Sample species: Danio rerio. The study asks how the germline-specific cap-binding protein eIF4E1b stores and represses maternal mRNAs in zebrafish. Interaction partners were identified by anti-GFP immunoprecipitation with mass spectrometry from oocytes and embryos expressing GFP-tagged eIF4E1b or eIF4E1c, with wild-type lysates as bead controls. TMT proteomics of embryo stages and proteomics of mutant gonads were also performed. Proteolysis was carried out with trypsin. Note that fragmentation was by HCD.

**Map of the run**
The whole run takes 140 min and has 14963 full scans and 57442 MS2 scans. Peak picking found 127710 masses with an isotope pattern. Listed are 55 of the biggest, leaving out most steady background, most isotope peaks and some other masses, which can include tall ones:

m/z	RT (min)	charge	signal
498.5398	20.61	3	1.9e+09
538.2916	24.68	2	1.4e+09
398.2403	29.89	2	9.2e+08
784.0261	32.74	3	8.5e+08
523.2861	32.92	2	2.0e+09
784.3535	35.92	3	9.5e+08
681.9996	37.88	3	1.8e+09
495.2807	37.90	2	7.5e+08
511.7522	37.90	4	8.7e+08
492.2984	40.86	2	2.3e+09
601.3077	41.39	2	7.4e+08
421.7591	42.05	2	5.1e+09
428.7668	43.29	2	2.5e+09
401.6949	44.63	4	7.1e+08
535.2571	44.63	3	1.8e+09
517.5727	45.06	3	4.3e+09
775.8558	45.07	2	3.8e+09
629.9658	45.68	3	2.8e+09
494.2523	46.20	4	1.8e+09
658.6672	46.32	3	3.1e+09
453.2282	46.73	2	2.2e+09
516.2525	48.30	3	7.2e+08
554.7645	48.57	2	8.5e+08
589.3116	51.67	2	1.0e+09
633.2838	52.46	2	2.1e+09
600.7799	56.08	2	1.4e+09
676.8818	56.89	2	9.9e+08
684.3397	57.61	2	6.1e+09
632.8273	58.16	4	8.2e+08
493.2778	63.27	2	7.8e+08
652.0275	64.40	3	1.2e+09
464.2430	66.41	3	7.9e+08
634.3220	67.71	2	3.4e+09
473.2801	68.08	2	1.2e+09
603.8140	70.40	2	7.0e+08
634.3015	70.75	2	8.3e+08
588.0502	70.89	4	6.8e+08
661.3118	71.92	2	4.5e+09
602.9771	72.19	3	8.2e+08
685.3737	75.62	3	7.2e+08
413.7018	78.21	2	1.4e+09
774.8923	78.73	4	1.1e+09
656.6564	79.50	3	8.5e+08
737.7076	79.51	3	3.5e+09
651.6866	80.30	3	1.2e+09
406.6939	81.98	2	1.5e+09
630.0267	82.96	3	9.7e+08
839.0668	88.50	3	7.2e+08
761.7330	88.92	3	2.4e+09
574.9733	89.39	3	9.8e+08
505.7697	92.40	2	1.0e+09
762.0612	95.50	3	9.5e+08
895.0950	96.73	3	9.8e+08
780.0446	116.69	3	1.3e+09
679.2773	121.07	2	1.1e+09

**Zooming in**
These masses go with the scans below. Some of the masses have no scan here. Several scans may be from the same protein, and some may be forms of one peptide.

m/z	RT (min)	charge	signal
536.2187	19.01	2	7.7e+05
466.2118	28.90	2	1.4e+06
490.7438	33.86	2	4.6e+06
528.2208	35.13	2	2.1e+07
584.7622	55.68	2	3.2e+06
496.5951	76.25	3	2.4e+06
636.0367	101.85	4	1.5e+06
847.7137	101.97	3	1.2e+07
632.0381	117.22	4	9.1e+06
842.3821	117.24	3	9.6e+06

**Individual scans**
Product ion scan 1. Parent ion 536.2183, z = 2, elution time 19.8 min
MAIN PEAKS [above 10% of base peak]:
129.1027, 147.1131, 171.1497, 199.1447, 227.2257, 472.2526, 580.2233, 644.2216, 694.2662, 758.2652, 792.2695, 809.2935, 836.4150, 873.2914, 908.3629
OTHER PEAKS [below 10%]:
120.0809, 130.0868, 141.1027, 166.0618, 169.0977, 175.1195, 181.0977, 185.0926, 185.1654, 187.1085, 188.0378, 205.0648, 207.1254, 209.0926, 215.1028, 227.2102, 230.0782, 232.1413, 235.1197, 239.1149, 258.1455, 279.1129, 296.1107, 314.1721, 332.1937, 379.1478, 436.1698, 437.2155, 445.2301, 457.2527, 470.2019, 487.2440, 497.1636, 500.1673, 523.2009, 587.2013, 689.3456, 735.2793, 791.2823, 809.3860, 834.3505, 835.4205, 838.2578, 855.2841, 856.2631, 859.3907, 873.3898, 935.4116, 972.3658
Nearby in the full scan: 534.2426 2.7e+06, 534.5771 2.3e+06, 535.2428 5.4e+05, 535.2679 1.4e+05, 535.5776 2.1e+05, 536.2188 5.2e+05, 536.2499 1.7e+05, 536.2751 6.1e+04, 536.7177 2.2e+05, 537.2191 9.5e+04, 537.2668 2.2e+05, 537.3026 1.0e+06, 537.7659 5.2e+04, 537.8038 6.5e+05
What it could be:
1. VVDNGSGM[+15.9949]C[+45.9877]K [high]
From: Actin, cytoplasmic 1 (actba, Q7ZVI7) (or a close relative)
Peak assignments:
* 129.10 = y1-H2O+
* 130.09 = y1-NH3+
* 147.11 = y1+
* 171.15 = a2+
* 199.14 = b2+
* 296.11 = y2+
* 314.17 = b3+
* 379.15 = y3-CH4SO+
* 436.17 = y4-CH4SO+
* 500.17 = y4+
* 523.20 = y5-CH4SO+
* 580.22 = y6-CH4SO+
* 587.20 = y5+
* 644.22 = y6+
* 694.27 = y7-CH4SO+
* 758.27 = y7+
* 809.29 = y8-CH4SO+
* 855.28 = y8-H2O+
* 856.26 = y8-NH3+
* 873.29 = y8+
* 908.36 = y9-CH4SO+
* 972.37 = y9+

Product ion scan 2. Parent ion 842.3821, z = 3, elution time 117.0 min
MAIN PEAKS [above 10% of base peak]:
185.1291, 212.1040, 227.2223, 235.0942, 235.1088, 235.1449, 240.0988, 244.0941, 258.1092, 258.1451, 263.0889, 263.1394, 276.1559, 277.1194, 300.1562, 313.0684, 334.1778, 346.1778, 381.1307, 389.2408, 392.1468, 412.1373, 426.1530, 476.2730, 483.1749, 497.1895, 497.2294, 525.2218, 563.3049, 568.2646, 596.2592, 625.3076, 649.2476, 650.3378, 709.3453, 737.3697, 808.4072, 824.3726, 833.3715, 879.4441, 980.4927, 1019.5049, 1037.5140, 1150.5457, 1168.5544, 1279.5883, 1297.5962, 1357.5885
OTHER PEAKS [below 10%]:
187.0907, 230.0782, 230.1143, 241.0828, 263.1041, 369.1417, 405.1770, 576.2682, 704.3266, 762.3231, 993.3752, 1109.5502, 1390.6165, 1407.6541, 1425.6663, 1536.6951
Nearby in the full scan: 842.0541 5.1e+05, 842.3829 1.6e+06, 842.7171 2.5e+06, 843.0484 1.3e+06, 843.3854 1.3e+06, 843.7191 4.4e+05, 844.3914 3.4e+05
What it could be:
1. LC[+45.9877]YVALDFEQEMGTAASSSSLEK [high]
From: Actin, cytoplasmic 1 (actba, Q7ZVI7) (or a close relative)
Peak assignments:
* 185.13 = internal AL
* 212.10 = internal GTA-H2O
* 230.11 = internal GTA
* 235.09 = a2+
* 235.11 = internal DF-CO
* 235.14 = internal YV-CO
* 240.10 = internal EQ-H2O
* 258.11 = internal EQ
* 258.15 = y2-H2O+
* 263.09 = b2+
* 263.10 = internal DF
* 263.14 = internal YV
* 276.16 = y2+
* 277.12 = internal FE
* 300.16 = internal ALD
* 313.07 = internal C[+45.9877]Y
* 334.18 = internal YVA
* 389.24 = y3+
* 392.15 = internal DFE
* 405.18 = internal FEQ
* 412.14 = internal C[+45.9877]YV
* 426.15 = b3+
* 476.27 = y4+
* 483.17 = internal C[+45.9877]YVA
* 497.23 = a4+
* 525.22 = b4+
* 563.30 = y5+
* 568.26 = a5+
* 576.27 = y12-NH3++
* 596.26 = b5+
* 650.34 = y6+
* 704.33 = y14-H2O++
* 709.35 = b6+
* 737.37 = y7+
* 808.41 = y8+
* 824.37 = b7+
* 879.44 = y9+
* 980.49 = y10+
* 1019.50 = y11-H2O+
* 1037.51 = y11+
* 1150.55 = y12-H2O+
* 1168.55 = y12+
* 1279.59 = y13-H2O+
* 1297.60 = y13+
* 1357.59 = b11+
* 1407.65 = y14-H2O+
* 1425.67 = y14+
* 1536.70 = y15-H2O+

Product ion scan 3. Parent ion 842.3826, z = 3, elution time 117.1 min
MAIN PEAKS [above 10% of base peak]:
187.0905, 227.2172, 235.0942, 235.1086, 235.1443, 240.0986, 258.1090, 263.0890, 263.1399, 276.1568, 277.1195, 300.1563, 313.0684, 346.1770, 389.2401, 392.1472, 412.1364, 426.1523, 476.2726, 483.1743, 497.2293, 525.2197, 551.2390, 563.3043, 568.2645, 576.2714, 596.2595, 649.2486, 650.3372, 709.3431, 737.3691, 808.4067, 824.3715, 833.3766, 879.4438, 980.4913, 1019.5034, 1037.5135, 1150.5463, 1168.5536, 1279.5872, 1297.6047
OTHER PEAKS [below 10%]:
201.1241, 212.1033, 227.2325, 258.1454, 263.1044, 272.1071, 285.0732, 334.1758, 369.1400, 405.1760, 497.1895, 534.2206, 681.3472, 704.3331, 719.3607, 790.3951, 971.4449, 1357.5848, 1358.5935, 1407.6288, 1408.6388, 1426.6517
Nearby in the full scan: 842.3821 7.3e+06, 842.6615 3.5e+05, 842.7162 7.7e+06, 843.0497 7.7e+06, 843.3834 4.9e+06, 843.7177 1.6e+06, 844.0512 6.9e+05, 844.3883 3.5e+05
Same precursor as scan 2 and at about the same time. Recurring here: scan 2's y6+, y7+, y8+, y9+, y10+, y11+, y12+ and y13+.
What it could be:
1. LC[+45.9877]YVALDFEQEMGTAASSSSLEK [high]
From: Actin, cytoplasmic 1 (actba, Q7ZVI7) (or a close relative)
Peak assignments:
* 201.12 = internal SL
* 235.09 = a2+
* 235.11 = internal DF-CO
* 235.14 = internal YV-CO
* 240.10 = internal EQ-H2O
* 258.11 = internal EQ
* 258.15 = y2-H2O+
* 263.09 = b2+
* 263.10 = internal DF
* 263.14 = internal YV
* 276.16 = y2+
* 277.12 = internal FE
* 285.07 = internal C[+45.9877]Y-CO
* 300.16 = internal ALD
* 313.07 = internal C[+45.9877]Y
* 334.18 = internal YVA
* 389.24 = y3+
* 392.15 = internal DFE
* 405.18 = internal FEQ
* 412.14 = internal C[+45.9877]YV
* 426.15 = b3+
* 476.27 = y4+
* 483.17 = internal C[+45.9877]YVA
* 497.23 = a4+
* 525.22 = b4+
* 534.22 = internal FEQE
* 563.30 = y5+
* 568.26 = a5+
* 576.27 = y12-NH3++
* 596.26 = b5+
* 650.34 = y6+
* 681.35 = a6+
* 704.33 = y14-H2O++
* 709.34 = b6+
* 719.36 = y7-H2O+
* 737.37 = y7+
* 790.40 = y8-H2O+
* 808.41 = y8+
* 824.37 = b7+
* 879.44 = y9+
* 971.44 = b8+
* 980.49 = y10+
* 1019.50 = y11-H2O+
* 1037.51 = y11+
* 1150.55 = y12-H2O+
* 1168.55 = y12+
* 1279.59 = y13-H2O+
* 1297.60 = y13+
* 1357.58 = b11+
* 1358.59 = b11+ M+1
* 1408.64 = y14-NH3+

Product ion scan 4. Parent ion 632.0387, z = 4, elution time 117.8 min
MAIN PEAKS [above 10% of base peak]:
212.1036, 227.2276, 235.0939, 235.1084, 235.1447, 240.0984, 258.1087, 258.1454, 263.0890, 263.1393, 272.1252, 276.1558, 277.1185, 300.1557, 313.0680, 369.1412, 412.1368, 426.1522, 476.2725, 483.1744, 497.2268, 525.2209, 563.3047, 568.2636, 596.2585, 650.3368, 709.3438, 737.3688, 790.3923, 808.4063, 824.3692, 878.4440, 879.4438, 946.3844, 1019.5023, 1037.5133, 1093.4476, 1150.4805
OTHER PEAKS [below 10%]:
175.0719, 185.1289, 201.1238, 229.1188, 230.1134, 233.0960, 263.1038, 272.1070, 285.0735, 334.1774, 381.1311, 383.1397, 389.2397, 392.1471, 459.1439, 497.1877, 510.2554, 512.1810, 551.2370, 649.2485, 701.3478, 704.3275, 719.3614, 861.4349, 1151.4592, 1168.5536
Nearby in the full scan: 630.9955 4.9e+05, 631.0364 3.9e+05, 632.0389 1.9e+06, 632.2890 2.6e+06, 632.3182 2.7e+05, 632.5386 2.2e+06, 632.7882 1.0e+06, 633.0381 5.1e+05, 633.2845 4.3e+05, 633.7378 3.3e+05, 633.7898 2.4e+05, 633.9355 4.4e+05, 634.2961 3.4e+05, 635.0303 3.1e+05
The same neutral mass as scan 3, at another charge. Shared peaks include that scan's y4+, y5+, y6+, y7+, y8+, y9+, y11+ and y12+.
What it could be:
1. LC[+45.9877]YVALDFEQEMGTAASSSSLEK [high]
From: Actin, cytoplasmic 1 (actba, Q7ZVI7) (or a close relative)
Peak assignments:
* 175.07 = internal SS
* 185.13 = internal AL
* 201.12 = internal SL
* 212.10 = internal GTA-H2O
* 229.12 = internal LD
* 230.11 = internal GTA
* 235.09 = a2+
* 235.11 = internal DF-CO
* 235.14 = internal YV-CO
* 240.10 = internal EQ-H2O
* 258.11 = internal EQ
* 258.15 = y2-H2O+
* 263.09 = b2+
* 263.10 = internal DF
* 263.14 = internal YV
* 276.16 = y2+
* 277.12 = internal FE
* 285.07 = internal C[+45.9877]Y-CO
* 300.16 = internal ALD
* 313.07 = internal C[+45.9877]Y
* 334.18 = internal YVA
* 389.24 = y3+
* 392.15 = internal DFE
* 412.14 = internal C[+45.9877]YV
* 426.15 = b3+
* 476.27 = y4+
* 483.17 = internal C[+45.9877]YVA
* 497.23 = a4+
* 510.26 = y11-H2O++
* 525.22 = b4+
* 563.30 = y5+
* 568.26 = a5+
* 596.26 = b5+
* 650.34 = y6+
* 704.33 = y14-H2O++
* 709.34 = b6+
* 719.36 = y7-H2O+
* 737.37 = y7+
* 790.39 = y8-H2O+
* 808.41 = y8+
* 824.37 = b7+
* 861.43 = y9-H2O+
* 879.44 = y9+
* 1019.50 = y11-H2O+
* 1037.51 = y11+
* 1168.55 = y12+

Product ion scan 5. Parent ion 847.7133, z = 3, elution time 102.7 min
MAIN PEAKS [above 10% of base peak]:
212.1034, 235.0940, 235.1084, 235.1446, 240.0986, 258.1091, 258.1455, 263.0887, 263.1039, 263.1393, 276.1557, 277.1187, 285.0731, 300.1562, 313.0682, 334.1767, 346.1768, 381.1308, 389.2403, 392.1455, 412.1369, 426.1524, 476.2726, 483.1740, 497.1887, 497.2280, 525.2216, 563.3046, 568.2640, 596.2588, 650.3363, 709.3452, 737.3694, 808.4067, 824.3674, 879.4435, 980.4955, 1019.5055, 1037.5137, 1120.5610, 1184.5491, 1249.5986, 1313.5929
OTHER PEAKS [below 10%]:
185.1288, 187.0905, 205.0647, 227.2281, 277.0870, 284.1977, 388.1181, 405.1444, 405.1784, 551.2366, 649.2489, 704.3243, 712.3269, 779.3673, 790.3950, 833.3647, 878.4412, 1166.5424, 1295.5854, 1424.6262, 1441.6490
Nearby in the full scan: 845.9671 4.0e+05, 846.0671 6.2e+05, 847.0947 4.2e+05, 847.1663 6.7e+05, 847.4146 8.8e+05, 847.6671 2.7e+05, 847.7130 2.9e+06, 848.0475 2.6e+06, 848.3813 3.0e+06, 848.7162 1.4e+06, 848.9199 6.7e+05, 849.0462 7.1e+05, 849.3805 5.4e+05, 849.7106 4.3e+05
Against scan 3, this peptide measures about 15.99 Da heavier. Shared peaks include scan 3's y4+, y5+, y6+, y7+, y8+, y9+, y10+ and y11+. Shifted by that mass: scan 3's y12+ to 1184.55, y13+ to 1313.59.
What it could be:
1. LC[+45.9877]YVALDFEQEM[+15.9949]GTAASSSSLEK [high]
From: Actin, cytoplasmic 1 (actba, Q7ZVI7) (or a close relative)
Peak assignments:
* 185.13 = internal AL
* 205.06 = internal M[+15.9949]G
* 235.09 = a2+
* 235.11 = internal DF-CO
* 235.14 = internal YV-CO
* 240.10 = internal EQ-H2O
* 258.11 = internal EQ
* 258.15 = y2-H2O+
* 263.09 = b2+
* 263.10 = internal DF
* 263.14 = internal YV
* 276.16 = y2+
* 277.09 = internal EM[+15.9949]
* 277.12 = internal FE
* 284.20 = internal VAL
* 285.07 = internal C[+45.9877]Y-CO
* 300.16 = internal ALD
* 313.07 = internal C[+45.9877]Y
* 334.18 = internal YVA
* 389.24 = y3+
* 392.15 = internal DFE
* 405.14 = internal QEM[+15.9949]
* 405.18 = internal FEQ
* 412.14 = internal C[+45.9877]YV
* 426.15 = b3+
* 476.27 = y4+
* 483.17 = internal C[+45.9877]YVA
* 497.23 = a4+
* 525.22 = b4+
* 563.30 = y5+
* 568.26 = a5+
* 596.26 = b5+
* 650.34 = y6+
* 709.35 = b6+
* 712.33 = y14-H2O++
* 737.37 = y7+
* 790.40 = y8-H2O+
* 808.41 = y8+
* 824.37 = b7+
* 879.44 = y9+
* 980.50 = y10+
* 1019.51 = y11-H2O+
* 1037.51 = y11+
* 1166.54 = y12-H2O+
* 1184.55 = y12+
* 1249.60 = y13-CH4SO+
* 1295.59 = y13-H2O+
* 1313.59 = y13+
* 1424.63 = y14-NH3+
* 1441.65 = y14+

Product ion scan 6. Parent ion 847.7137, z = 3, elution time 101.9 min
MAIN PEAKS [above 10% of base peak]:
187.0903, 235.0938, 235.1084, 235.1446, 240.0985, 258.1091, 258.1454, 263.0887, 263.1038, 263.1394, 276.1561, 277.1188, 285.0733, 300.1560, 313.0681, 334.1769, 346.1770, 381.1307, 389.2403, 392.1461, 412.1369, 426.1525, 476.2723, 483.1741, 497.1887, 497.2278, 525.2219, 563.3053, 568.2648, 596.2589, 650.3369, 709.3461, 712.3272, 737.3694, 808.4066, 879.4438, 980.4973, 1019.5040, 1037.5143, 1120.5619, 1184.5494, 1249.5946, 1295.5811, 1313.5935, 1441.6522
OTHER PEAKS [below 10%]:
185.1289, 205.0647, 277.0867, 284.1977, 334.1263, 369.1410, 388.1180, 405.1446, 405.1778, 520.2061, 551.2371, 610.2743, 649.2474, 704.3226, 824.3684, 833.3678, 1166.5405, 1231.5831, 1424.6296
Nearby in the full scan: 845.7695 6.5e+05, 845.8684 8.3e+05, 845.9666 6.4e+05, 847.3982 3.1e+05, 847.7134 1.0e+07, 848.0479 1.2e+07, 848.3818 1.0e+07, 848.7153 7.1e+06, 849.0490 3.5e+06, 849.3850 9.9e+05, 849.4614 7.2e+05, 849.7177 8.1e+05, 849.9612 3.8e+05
Same precursor as scan 5. The peaks in common include that scan's y7+, y8+, y9+, y10+, y11+, y12+, y13+ and y14+.
What it could be:
1. LC[+45.9877]YVALDFEQEM[+15.9949]GTAASSSSLEK [high]
From: Actin, cytoplasmic 1 (actba, Q7ZVI7) (or a close relative)
Peak assignments:
* 185.13 = internal AL
* 205.06 = internal M[+15.9949]G
* 235.09 = a2+
* 235.11 = internal DF-CO
* 235.14 = internal YV-CO
* 240.10 = internal EQ-H2O
* 258.11 = internal EQ
* 258.15 = y2-H2O+
* 263.09 = b2+
* 263.10 = internal DF
* 263.14 = internal YV
* 276.16 = y2+
* 277.09 = internal EM[+15.9949]
* 277.12 = internal FE
* 284.20 = internal VAL
* 285.07 = internal C[+45.9877]Y-CO
* 300.16 = internal ALD
* 313.07 = internal C[+45.9877]Y
* 334.18 = internal YVA
* 389.24 = y3+
* 392.15 = internal DFE
* 405.14 = internal QEM[+15.9949]
* 405.18 = internal FEQ
* 412.14 = internal C[+45.9877]YV
* 426.15 = b3+
* 476.27 = y4+
* 483.17 = internal C[+45.9877]YVA
* 497.23 = a4+
* 520.21 = internal DFEQ
* 525.22 = b4+
* 563.31 = y5+
* 568.26 = a5+
* 596.26 = b5+
* 650.34 = y6+
* 709.35 = b6+
* 712.33 = y14-H2O++
* 737.37 = y7+
* 808.41 = y8+
* 824.37 = b7+
* 879.44 = y9+
* 980.50 = y10+
* 1019.50 = y11-H2O+
* 1037.51 = y11+
* 1166.54 = y12-H2O+
* 1184.55 = y12+
* 1249.59 = y13-CH4SO+
* 1295.58 = y13-H2O+
* 1313.59 = y13+
* 1424.63 = y14-NH3+
* 1441.65 = y14+

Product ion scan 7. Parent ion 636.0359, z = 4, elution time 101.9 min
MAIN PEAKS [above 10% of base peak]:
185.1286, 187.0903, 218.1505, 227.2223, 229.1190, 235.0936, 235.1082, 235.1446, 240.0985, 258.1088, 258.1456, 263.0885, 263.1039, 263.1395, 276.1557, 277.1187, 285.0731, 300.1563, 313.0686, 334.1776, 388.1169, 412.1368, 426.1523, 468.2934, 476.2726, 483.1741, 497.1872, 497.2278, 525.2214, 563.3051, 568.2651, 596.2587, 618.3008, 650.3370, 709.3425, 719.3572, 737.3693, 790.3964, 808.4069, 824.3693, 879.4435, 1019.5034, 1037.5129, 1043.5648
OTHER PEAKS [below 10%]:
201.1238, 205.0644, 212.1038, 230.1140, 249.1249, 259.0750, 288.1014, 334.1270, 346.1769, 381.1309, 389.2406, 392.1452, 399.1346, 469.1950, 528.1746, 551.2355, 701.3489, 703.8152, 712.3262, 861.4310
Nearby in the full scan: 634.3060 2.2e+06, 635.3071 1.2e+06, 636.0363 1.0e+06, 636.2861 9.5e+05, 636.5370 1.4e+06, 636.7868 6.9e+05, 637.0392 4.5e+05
Same neutral mass as scan 5, at another charge. The peaks in common include scan 5's y3+, y4+, y5+, y6+, y7+, y8+, y9+ and y11+.
What it could be:
1. LC[+45.9877]YVALDFEQEM[+15.9949]GTAASSSSLEK [high]
From: Actin, cytoplasmic 1 (actba, Q7ZVI7) (or a close relative)
Peak assignments:
* 185.13 = internal AL
* 201.12 = internal SL
* 205.06 = internal M[+15.9949]G
* 212.10 = internal GTA-H2O
* 229.12 = internal LD
* 230.11 = internal GTA
* 235.09 = a2+
* 235.11 = internal DF-CO
* 235.14 = internal YV-CO
* 240.10 = internal EQ-H2O
* 249.12 = internal FE-CO
* 258.11 = internal EQ
* 258.15 = y2-H2O+
* 263.09 = b2+
* 263.10 = internal DF
* 263.14 = internal YV
* 276.16 = y2+
* 277.12 = internal FE
* 285.07 = internal C[+45.9877]Y-CO
* 300.16 = internal ALD
* 313.07 = internal C[+45.9877]Y
* 334.18 = internal YVA
* 389.24 = y3+
* 392.15 = internal DFE
* 412.14 = internal C[+45.9877]YV
* 426.15 = b3+
* 476.27 = y4+
* 483.17 = internal C[+45.9877]YVA
* 497.23 = a4+
* 525.22 = b4+
* 563.31 = y5+
* 568.27 = a5+
* 596.26 = b5+
* 650.34 = y6+
* 709.34 = b6+
* 712.33 = y14-H2O++
* 719.36 = y7-H2O+
* 737.37 = y7+
* 790.40 = y8-H2O+
* 808.41 = y8+
* 824.37 = b7+
* 861.43 = y9-H2O+
* 879.44 = y9+
* 1019.50 = y11-H2O+
* 1037.51 = y11+

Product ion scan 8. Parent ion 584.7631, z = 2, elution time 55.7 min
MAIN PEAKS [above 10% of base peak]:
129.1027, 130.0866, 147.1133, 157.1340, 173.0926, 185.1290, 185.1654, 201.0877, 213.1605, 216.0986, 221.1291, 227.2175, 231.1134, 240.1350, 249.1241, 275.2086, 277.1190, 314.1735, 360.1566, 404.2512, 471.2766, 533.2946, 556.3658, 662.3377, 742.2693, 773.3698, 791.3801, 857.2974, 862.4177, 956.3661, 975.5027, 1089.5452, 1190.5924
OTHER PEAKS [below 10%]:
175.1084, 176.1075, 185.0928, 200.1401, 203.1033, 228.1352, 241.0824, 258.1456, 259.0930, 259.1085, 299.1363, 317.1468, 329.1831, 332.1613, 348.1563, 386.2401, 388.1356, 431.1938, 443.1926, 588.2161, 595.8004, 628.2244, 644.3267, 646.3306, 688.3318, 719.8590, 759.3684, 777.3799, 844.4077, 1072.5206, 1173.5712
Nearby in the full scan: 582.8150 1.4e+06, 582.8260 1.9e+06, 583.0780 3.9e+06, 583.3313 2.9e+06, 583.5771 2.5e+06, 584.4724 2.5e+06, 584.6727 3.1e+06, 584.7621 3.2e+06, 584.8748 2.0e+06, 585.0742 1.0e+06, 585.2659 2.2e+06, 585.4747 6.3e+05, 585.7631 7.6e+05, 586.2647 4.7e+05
What it could be:
1. LVVDNGSGMC[+45.9877]K [high]
From: Actin, cytoplasmic 1 (actba, Q7ZVI7) (or a close relative)
Peak assignments:
* 129.10 = y1-H2O+
* 130.09 = y1-NH3+
* 147.11 = y1+
* 185.17 = a2+
* 213.16 = b2+
* 628.22 = y6+
* 742.27 = y7+
* 857.30 = y8+
* 956.37 = y9+

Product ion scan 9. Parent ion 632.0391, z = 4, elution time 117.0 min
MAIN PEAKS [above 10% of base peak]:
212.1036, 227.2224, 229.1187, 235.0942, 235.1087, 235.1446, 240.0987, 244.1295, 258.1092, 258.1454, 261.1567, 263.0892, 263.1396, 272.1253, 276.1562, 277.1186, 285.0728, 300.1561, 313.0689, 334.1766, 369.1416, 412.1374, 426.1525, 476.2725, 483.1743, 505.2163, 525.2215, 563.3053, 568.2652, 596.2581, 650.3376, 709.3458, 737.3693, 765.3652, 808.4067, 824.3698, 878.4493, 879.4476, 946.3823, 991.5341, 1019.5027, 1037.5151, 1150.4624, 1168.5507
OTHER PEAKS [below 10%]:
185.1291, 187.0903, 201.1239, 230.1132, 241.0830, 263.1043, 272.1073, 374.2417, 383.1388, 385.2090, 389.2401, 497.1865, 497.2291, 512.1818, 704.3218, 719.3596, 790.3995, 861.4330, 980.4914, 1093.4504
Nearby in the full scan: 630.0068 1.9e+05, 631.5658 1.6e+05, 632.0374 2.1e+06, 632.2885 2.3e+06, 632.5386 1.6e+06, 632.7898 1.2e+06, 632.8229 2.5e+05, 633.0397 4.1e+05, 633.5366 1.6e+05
The same neutral mass as scan 3, in a different charge state and at about the same time. The peaks in common include scan 3's y5+, y6+, y7+, y8+, y9+, y10+, y11+ and y12+.
What it could be:
1. LC[+45.9877]YVALDFEQEMGTAASSSSLEK [high]
From: Actin, cytoplasmic 1 (actba, Q7ZVI7) (or a close relative)
Peak assignments:
* 185.13 = internal AL
* 201.12 = internal SL
* 212.10 = internal GTA-H2O
* 229.12 = internal LD
* 230.11 = internal GTA
* 235.09 = a2+
* 235.11 = internal DF-CO
* 235.14 = internal YV-CO
* 240.10 = internal EQ-H2O
* 244.13 = internal TAA
* 258.11 = internal EQ
* 258.15 = y2-H2O+
* 263.09 = b2+
* 263.10 = internal DF
* 263.14 = internal YV
* 276.16 = y2+
* 277.12 = internal FE
* 285.07 = internal C[+45.9877]Y-CO
* 300.16 = internal ALD
* 313.07 = internal C[+45.9877]Y
* 334.18 = internal YVA
* 389.24 = y3+
* 412.14 = internal C[+45.9877]YV
* 426.15 = b3+
* 476.27 = y4+
* 483.17 = internal C[+45.9877]YVA
* 497.23 = a4+
* 525.22 = b4+
* 563.31 = y5+
* 568.27 = a5+
* 596.26 = b5+
* 650.34 = y6+
* 704.32 = y14-H2O++
* 709.35 = b6+
* 719.36 = y7-H2O+
* 737.37 = y7+
* 790.40 = y8-H2O+
* 808.41 = y8+
* 824.37 = b7+
* 861.43 = y9-H2O+
* 879.45 = y9+
* 980.49 = y10+
* 1019.50 = y11-H2O+
* 1037.52 = y11+
* 1168.55 = y12+

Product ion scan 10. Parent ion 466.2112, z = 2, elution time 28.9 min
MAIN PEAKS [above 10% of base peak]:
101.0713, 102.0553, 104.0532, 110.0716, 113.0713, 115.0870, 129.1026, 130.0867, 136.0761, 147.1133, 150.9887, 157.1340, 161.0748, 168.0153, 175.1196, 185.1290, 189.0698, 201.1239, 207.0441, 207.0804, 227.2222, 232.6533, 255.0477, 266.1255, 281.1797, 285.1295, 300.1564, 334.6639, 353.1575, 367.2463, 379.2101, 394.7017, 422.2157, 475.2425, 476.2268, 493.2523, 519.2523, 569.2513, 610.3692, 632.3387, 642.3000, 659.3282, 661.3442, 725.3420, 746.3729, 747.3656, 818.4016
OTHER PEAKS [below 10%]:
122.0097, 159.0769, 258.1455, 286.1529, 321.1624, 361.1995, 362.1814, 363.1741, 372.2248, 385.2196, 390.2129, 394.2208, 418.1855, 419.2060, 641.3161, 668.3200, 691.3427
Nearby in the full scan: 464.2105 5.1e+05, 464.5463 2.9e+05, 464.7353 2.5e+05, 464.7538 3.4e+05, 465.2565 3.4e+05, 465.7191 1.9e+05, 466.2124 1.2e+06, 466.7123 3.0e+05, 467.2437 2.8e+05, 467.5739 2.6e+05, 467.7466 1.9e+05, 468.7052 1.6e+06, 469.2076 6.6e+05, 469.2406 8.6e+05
What it could be:
1. HQGVM[Oxidation]VGMG [high]
From: Actin, cytoplasmic 1 (actba, Q7ZVI7) (or a close relative)
Peak assignments:
* 101.07 = Q immonium
* 104.05 = M immonium
* 110.07 = H immonium
* 189.07 = y2-H2O+
* 207.08 = y2+
* 266.13 = b2+
* 285.13 = b5++
* 334.66 = b6++
* 363.17 = y4+
* 394.22 = a4+
* 422.22 = b4+
* 569.25 = b5+
* 661.34 = b7-CH4SO+
* 668.32 = b6+
* 725.34 = b7+

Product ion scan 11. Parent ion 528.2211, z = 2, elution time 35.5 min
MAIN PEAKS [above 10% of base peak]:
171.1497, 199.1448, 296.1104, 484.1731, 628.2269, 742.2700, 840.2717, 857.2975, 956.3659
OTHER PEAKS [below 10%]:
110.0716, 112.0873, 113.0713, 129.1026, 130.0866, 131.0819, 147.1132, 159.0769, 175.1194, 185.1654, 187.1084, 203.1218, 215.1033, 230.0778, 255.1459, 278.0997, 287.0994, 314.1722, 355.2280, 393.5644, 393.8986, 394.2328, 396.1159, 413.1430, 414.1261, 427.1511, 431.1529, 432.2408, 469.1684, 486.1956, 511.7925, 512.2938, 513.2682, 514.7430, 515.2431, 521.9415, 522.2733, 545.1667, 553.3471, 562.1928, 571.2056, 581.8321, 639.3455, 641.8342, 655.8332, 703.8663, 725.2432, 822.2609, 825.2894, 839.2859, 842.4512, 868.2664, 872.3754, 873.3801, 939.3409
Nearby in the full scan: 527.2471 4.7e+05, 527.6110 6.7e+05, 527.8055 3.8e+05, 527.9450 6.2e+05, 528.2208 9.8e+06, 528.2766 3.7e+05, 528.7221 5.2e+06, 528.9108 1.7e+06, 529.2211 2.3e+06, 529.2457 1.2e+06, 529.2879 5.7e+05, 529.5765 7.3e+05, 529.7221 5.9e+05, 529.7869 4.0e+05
Against scan 1, the neutral mass is about 15.99 Da lighter. The peaks in common include that scan's b2+, b3+, y1+ and y2+. Shifted by that mass: that scan's y4+ to 484.17, y5+ to 571.21, y6+ to 628.23, y7+ to 742.27, y8+ to 857.30.
What it could be:
1. VVDNGSGMC[+45.9877]K [high]
From: Actin, cytoplasmic 1 (actba, Q7ZVI7) (or a close relative)
Peak assignments:
* 129.10 = y1-H2O+
* 130.09 = y1-NH3+
* 147.11 = y1+
* 171.15 = a2+
* 187.11 = internal VD-CO
* 199.14 = b2+
* 215.10 = internal VD
* 230.08 = internal DN
* 278.10 = y2-H2O+
* 287.10 = internal DNG
* 296.11 = y2+
* 314.17 = b3+
* 427.15 = y3+
* 484.17 = y4+
* 571.21 = y5+
* 628.23 = y6+
* 725.24 = y7-NH3+
* 742.27 = y7+
* 839.29 = y8-H2O+
* 840.27 = y8-NH3+
* 857.30 = y8+
* 939.34 = y9-NH3+
* 956.37 = y9+

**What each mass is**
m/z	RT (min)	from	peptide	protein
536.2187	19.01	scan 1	VVDNGSGM[+15.9949]C[+45.9877]K	actba (or a close relative)
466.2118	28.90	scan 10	HQGVM[Oxidation]VGMG	actba (or a close relative)
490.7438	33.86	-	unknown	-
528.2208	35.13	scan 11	VVDNGSGMC[+45.9877]K	actba (or a close relative)
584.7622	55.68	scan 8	LVVDNGSGMC[+45.9877]K	actba (or a close relative)
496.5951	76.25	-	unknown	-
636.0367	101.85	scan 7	LC[+45.9877]YVALDFEQEM[+15.9949]GTAASSSSLEK	actba (or a close relative)
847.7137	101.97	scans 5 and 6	LC[+45.9877]YVALDFEQEM[+15.9949]GTAASSSSLEK	actba (or a close relative)
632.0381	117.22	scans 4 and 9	LC[+45.9877]YVALDFEQEMGTAASSSSLEK	actba (or a close relative)
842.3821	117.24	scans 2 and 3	LC[+45.9877]YVALDFEQEMGTAASSSSLEK	actba (or a close relative)

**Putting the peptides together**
- Scans 1, 2, 3, 4, 5, 6, 7, 8, 9, 10 and 11: 4 peptides of Actin, cytoplasmic 1 (actba, Q7ZVI7). These scans cover residues 8-18, 40-48 and 216-238 of its 375 residues. Each could also come from a close relative.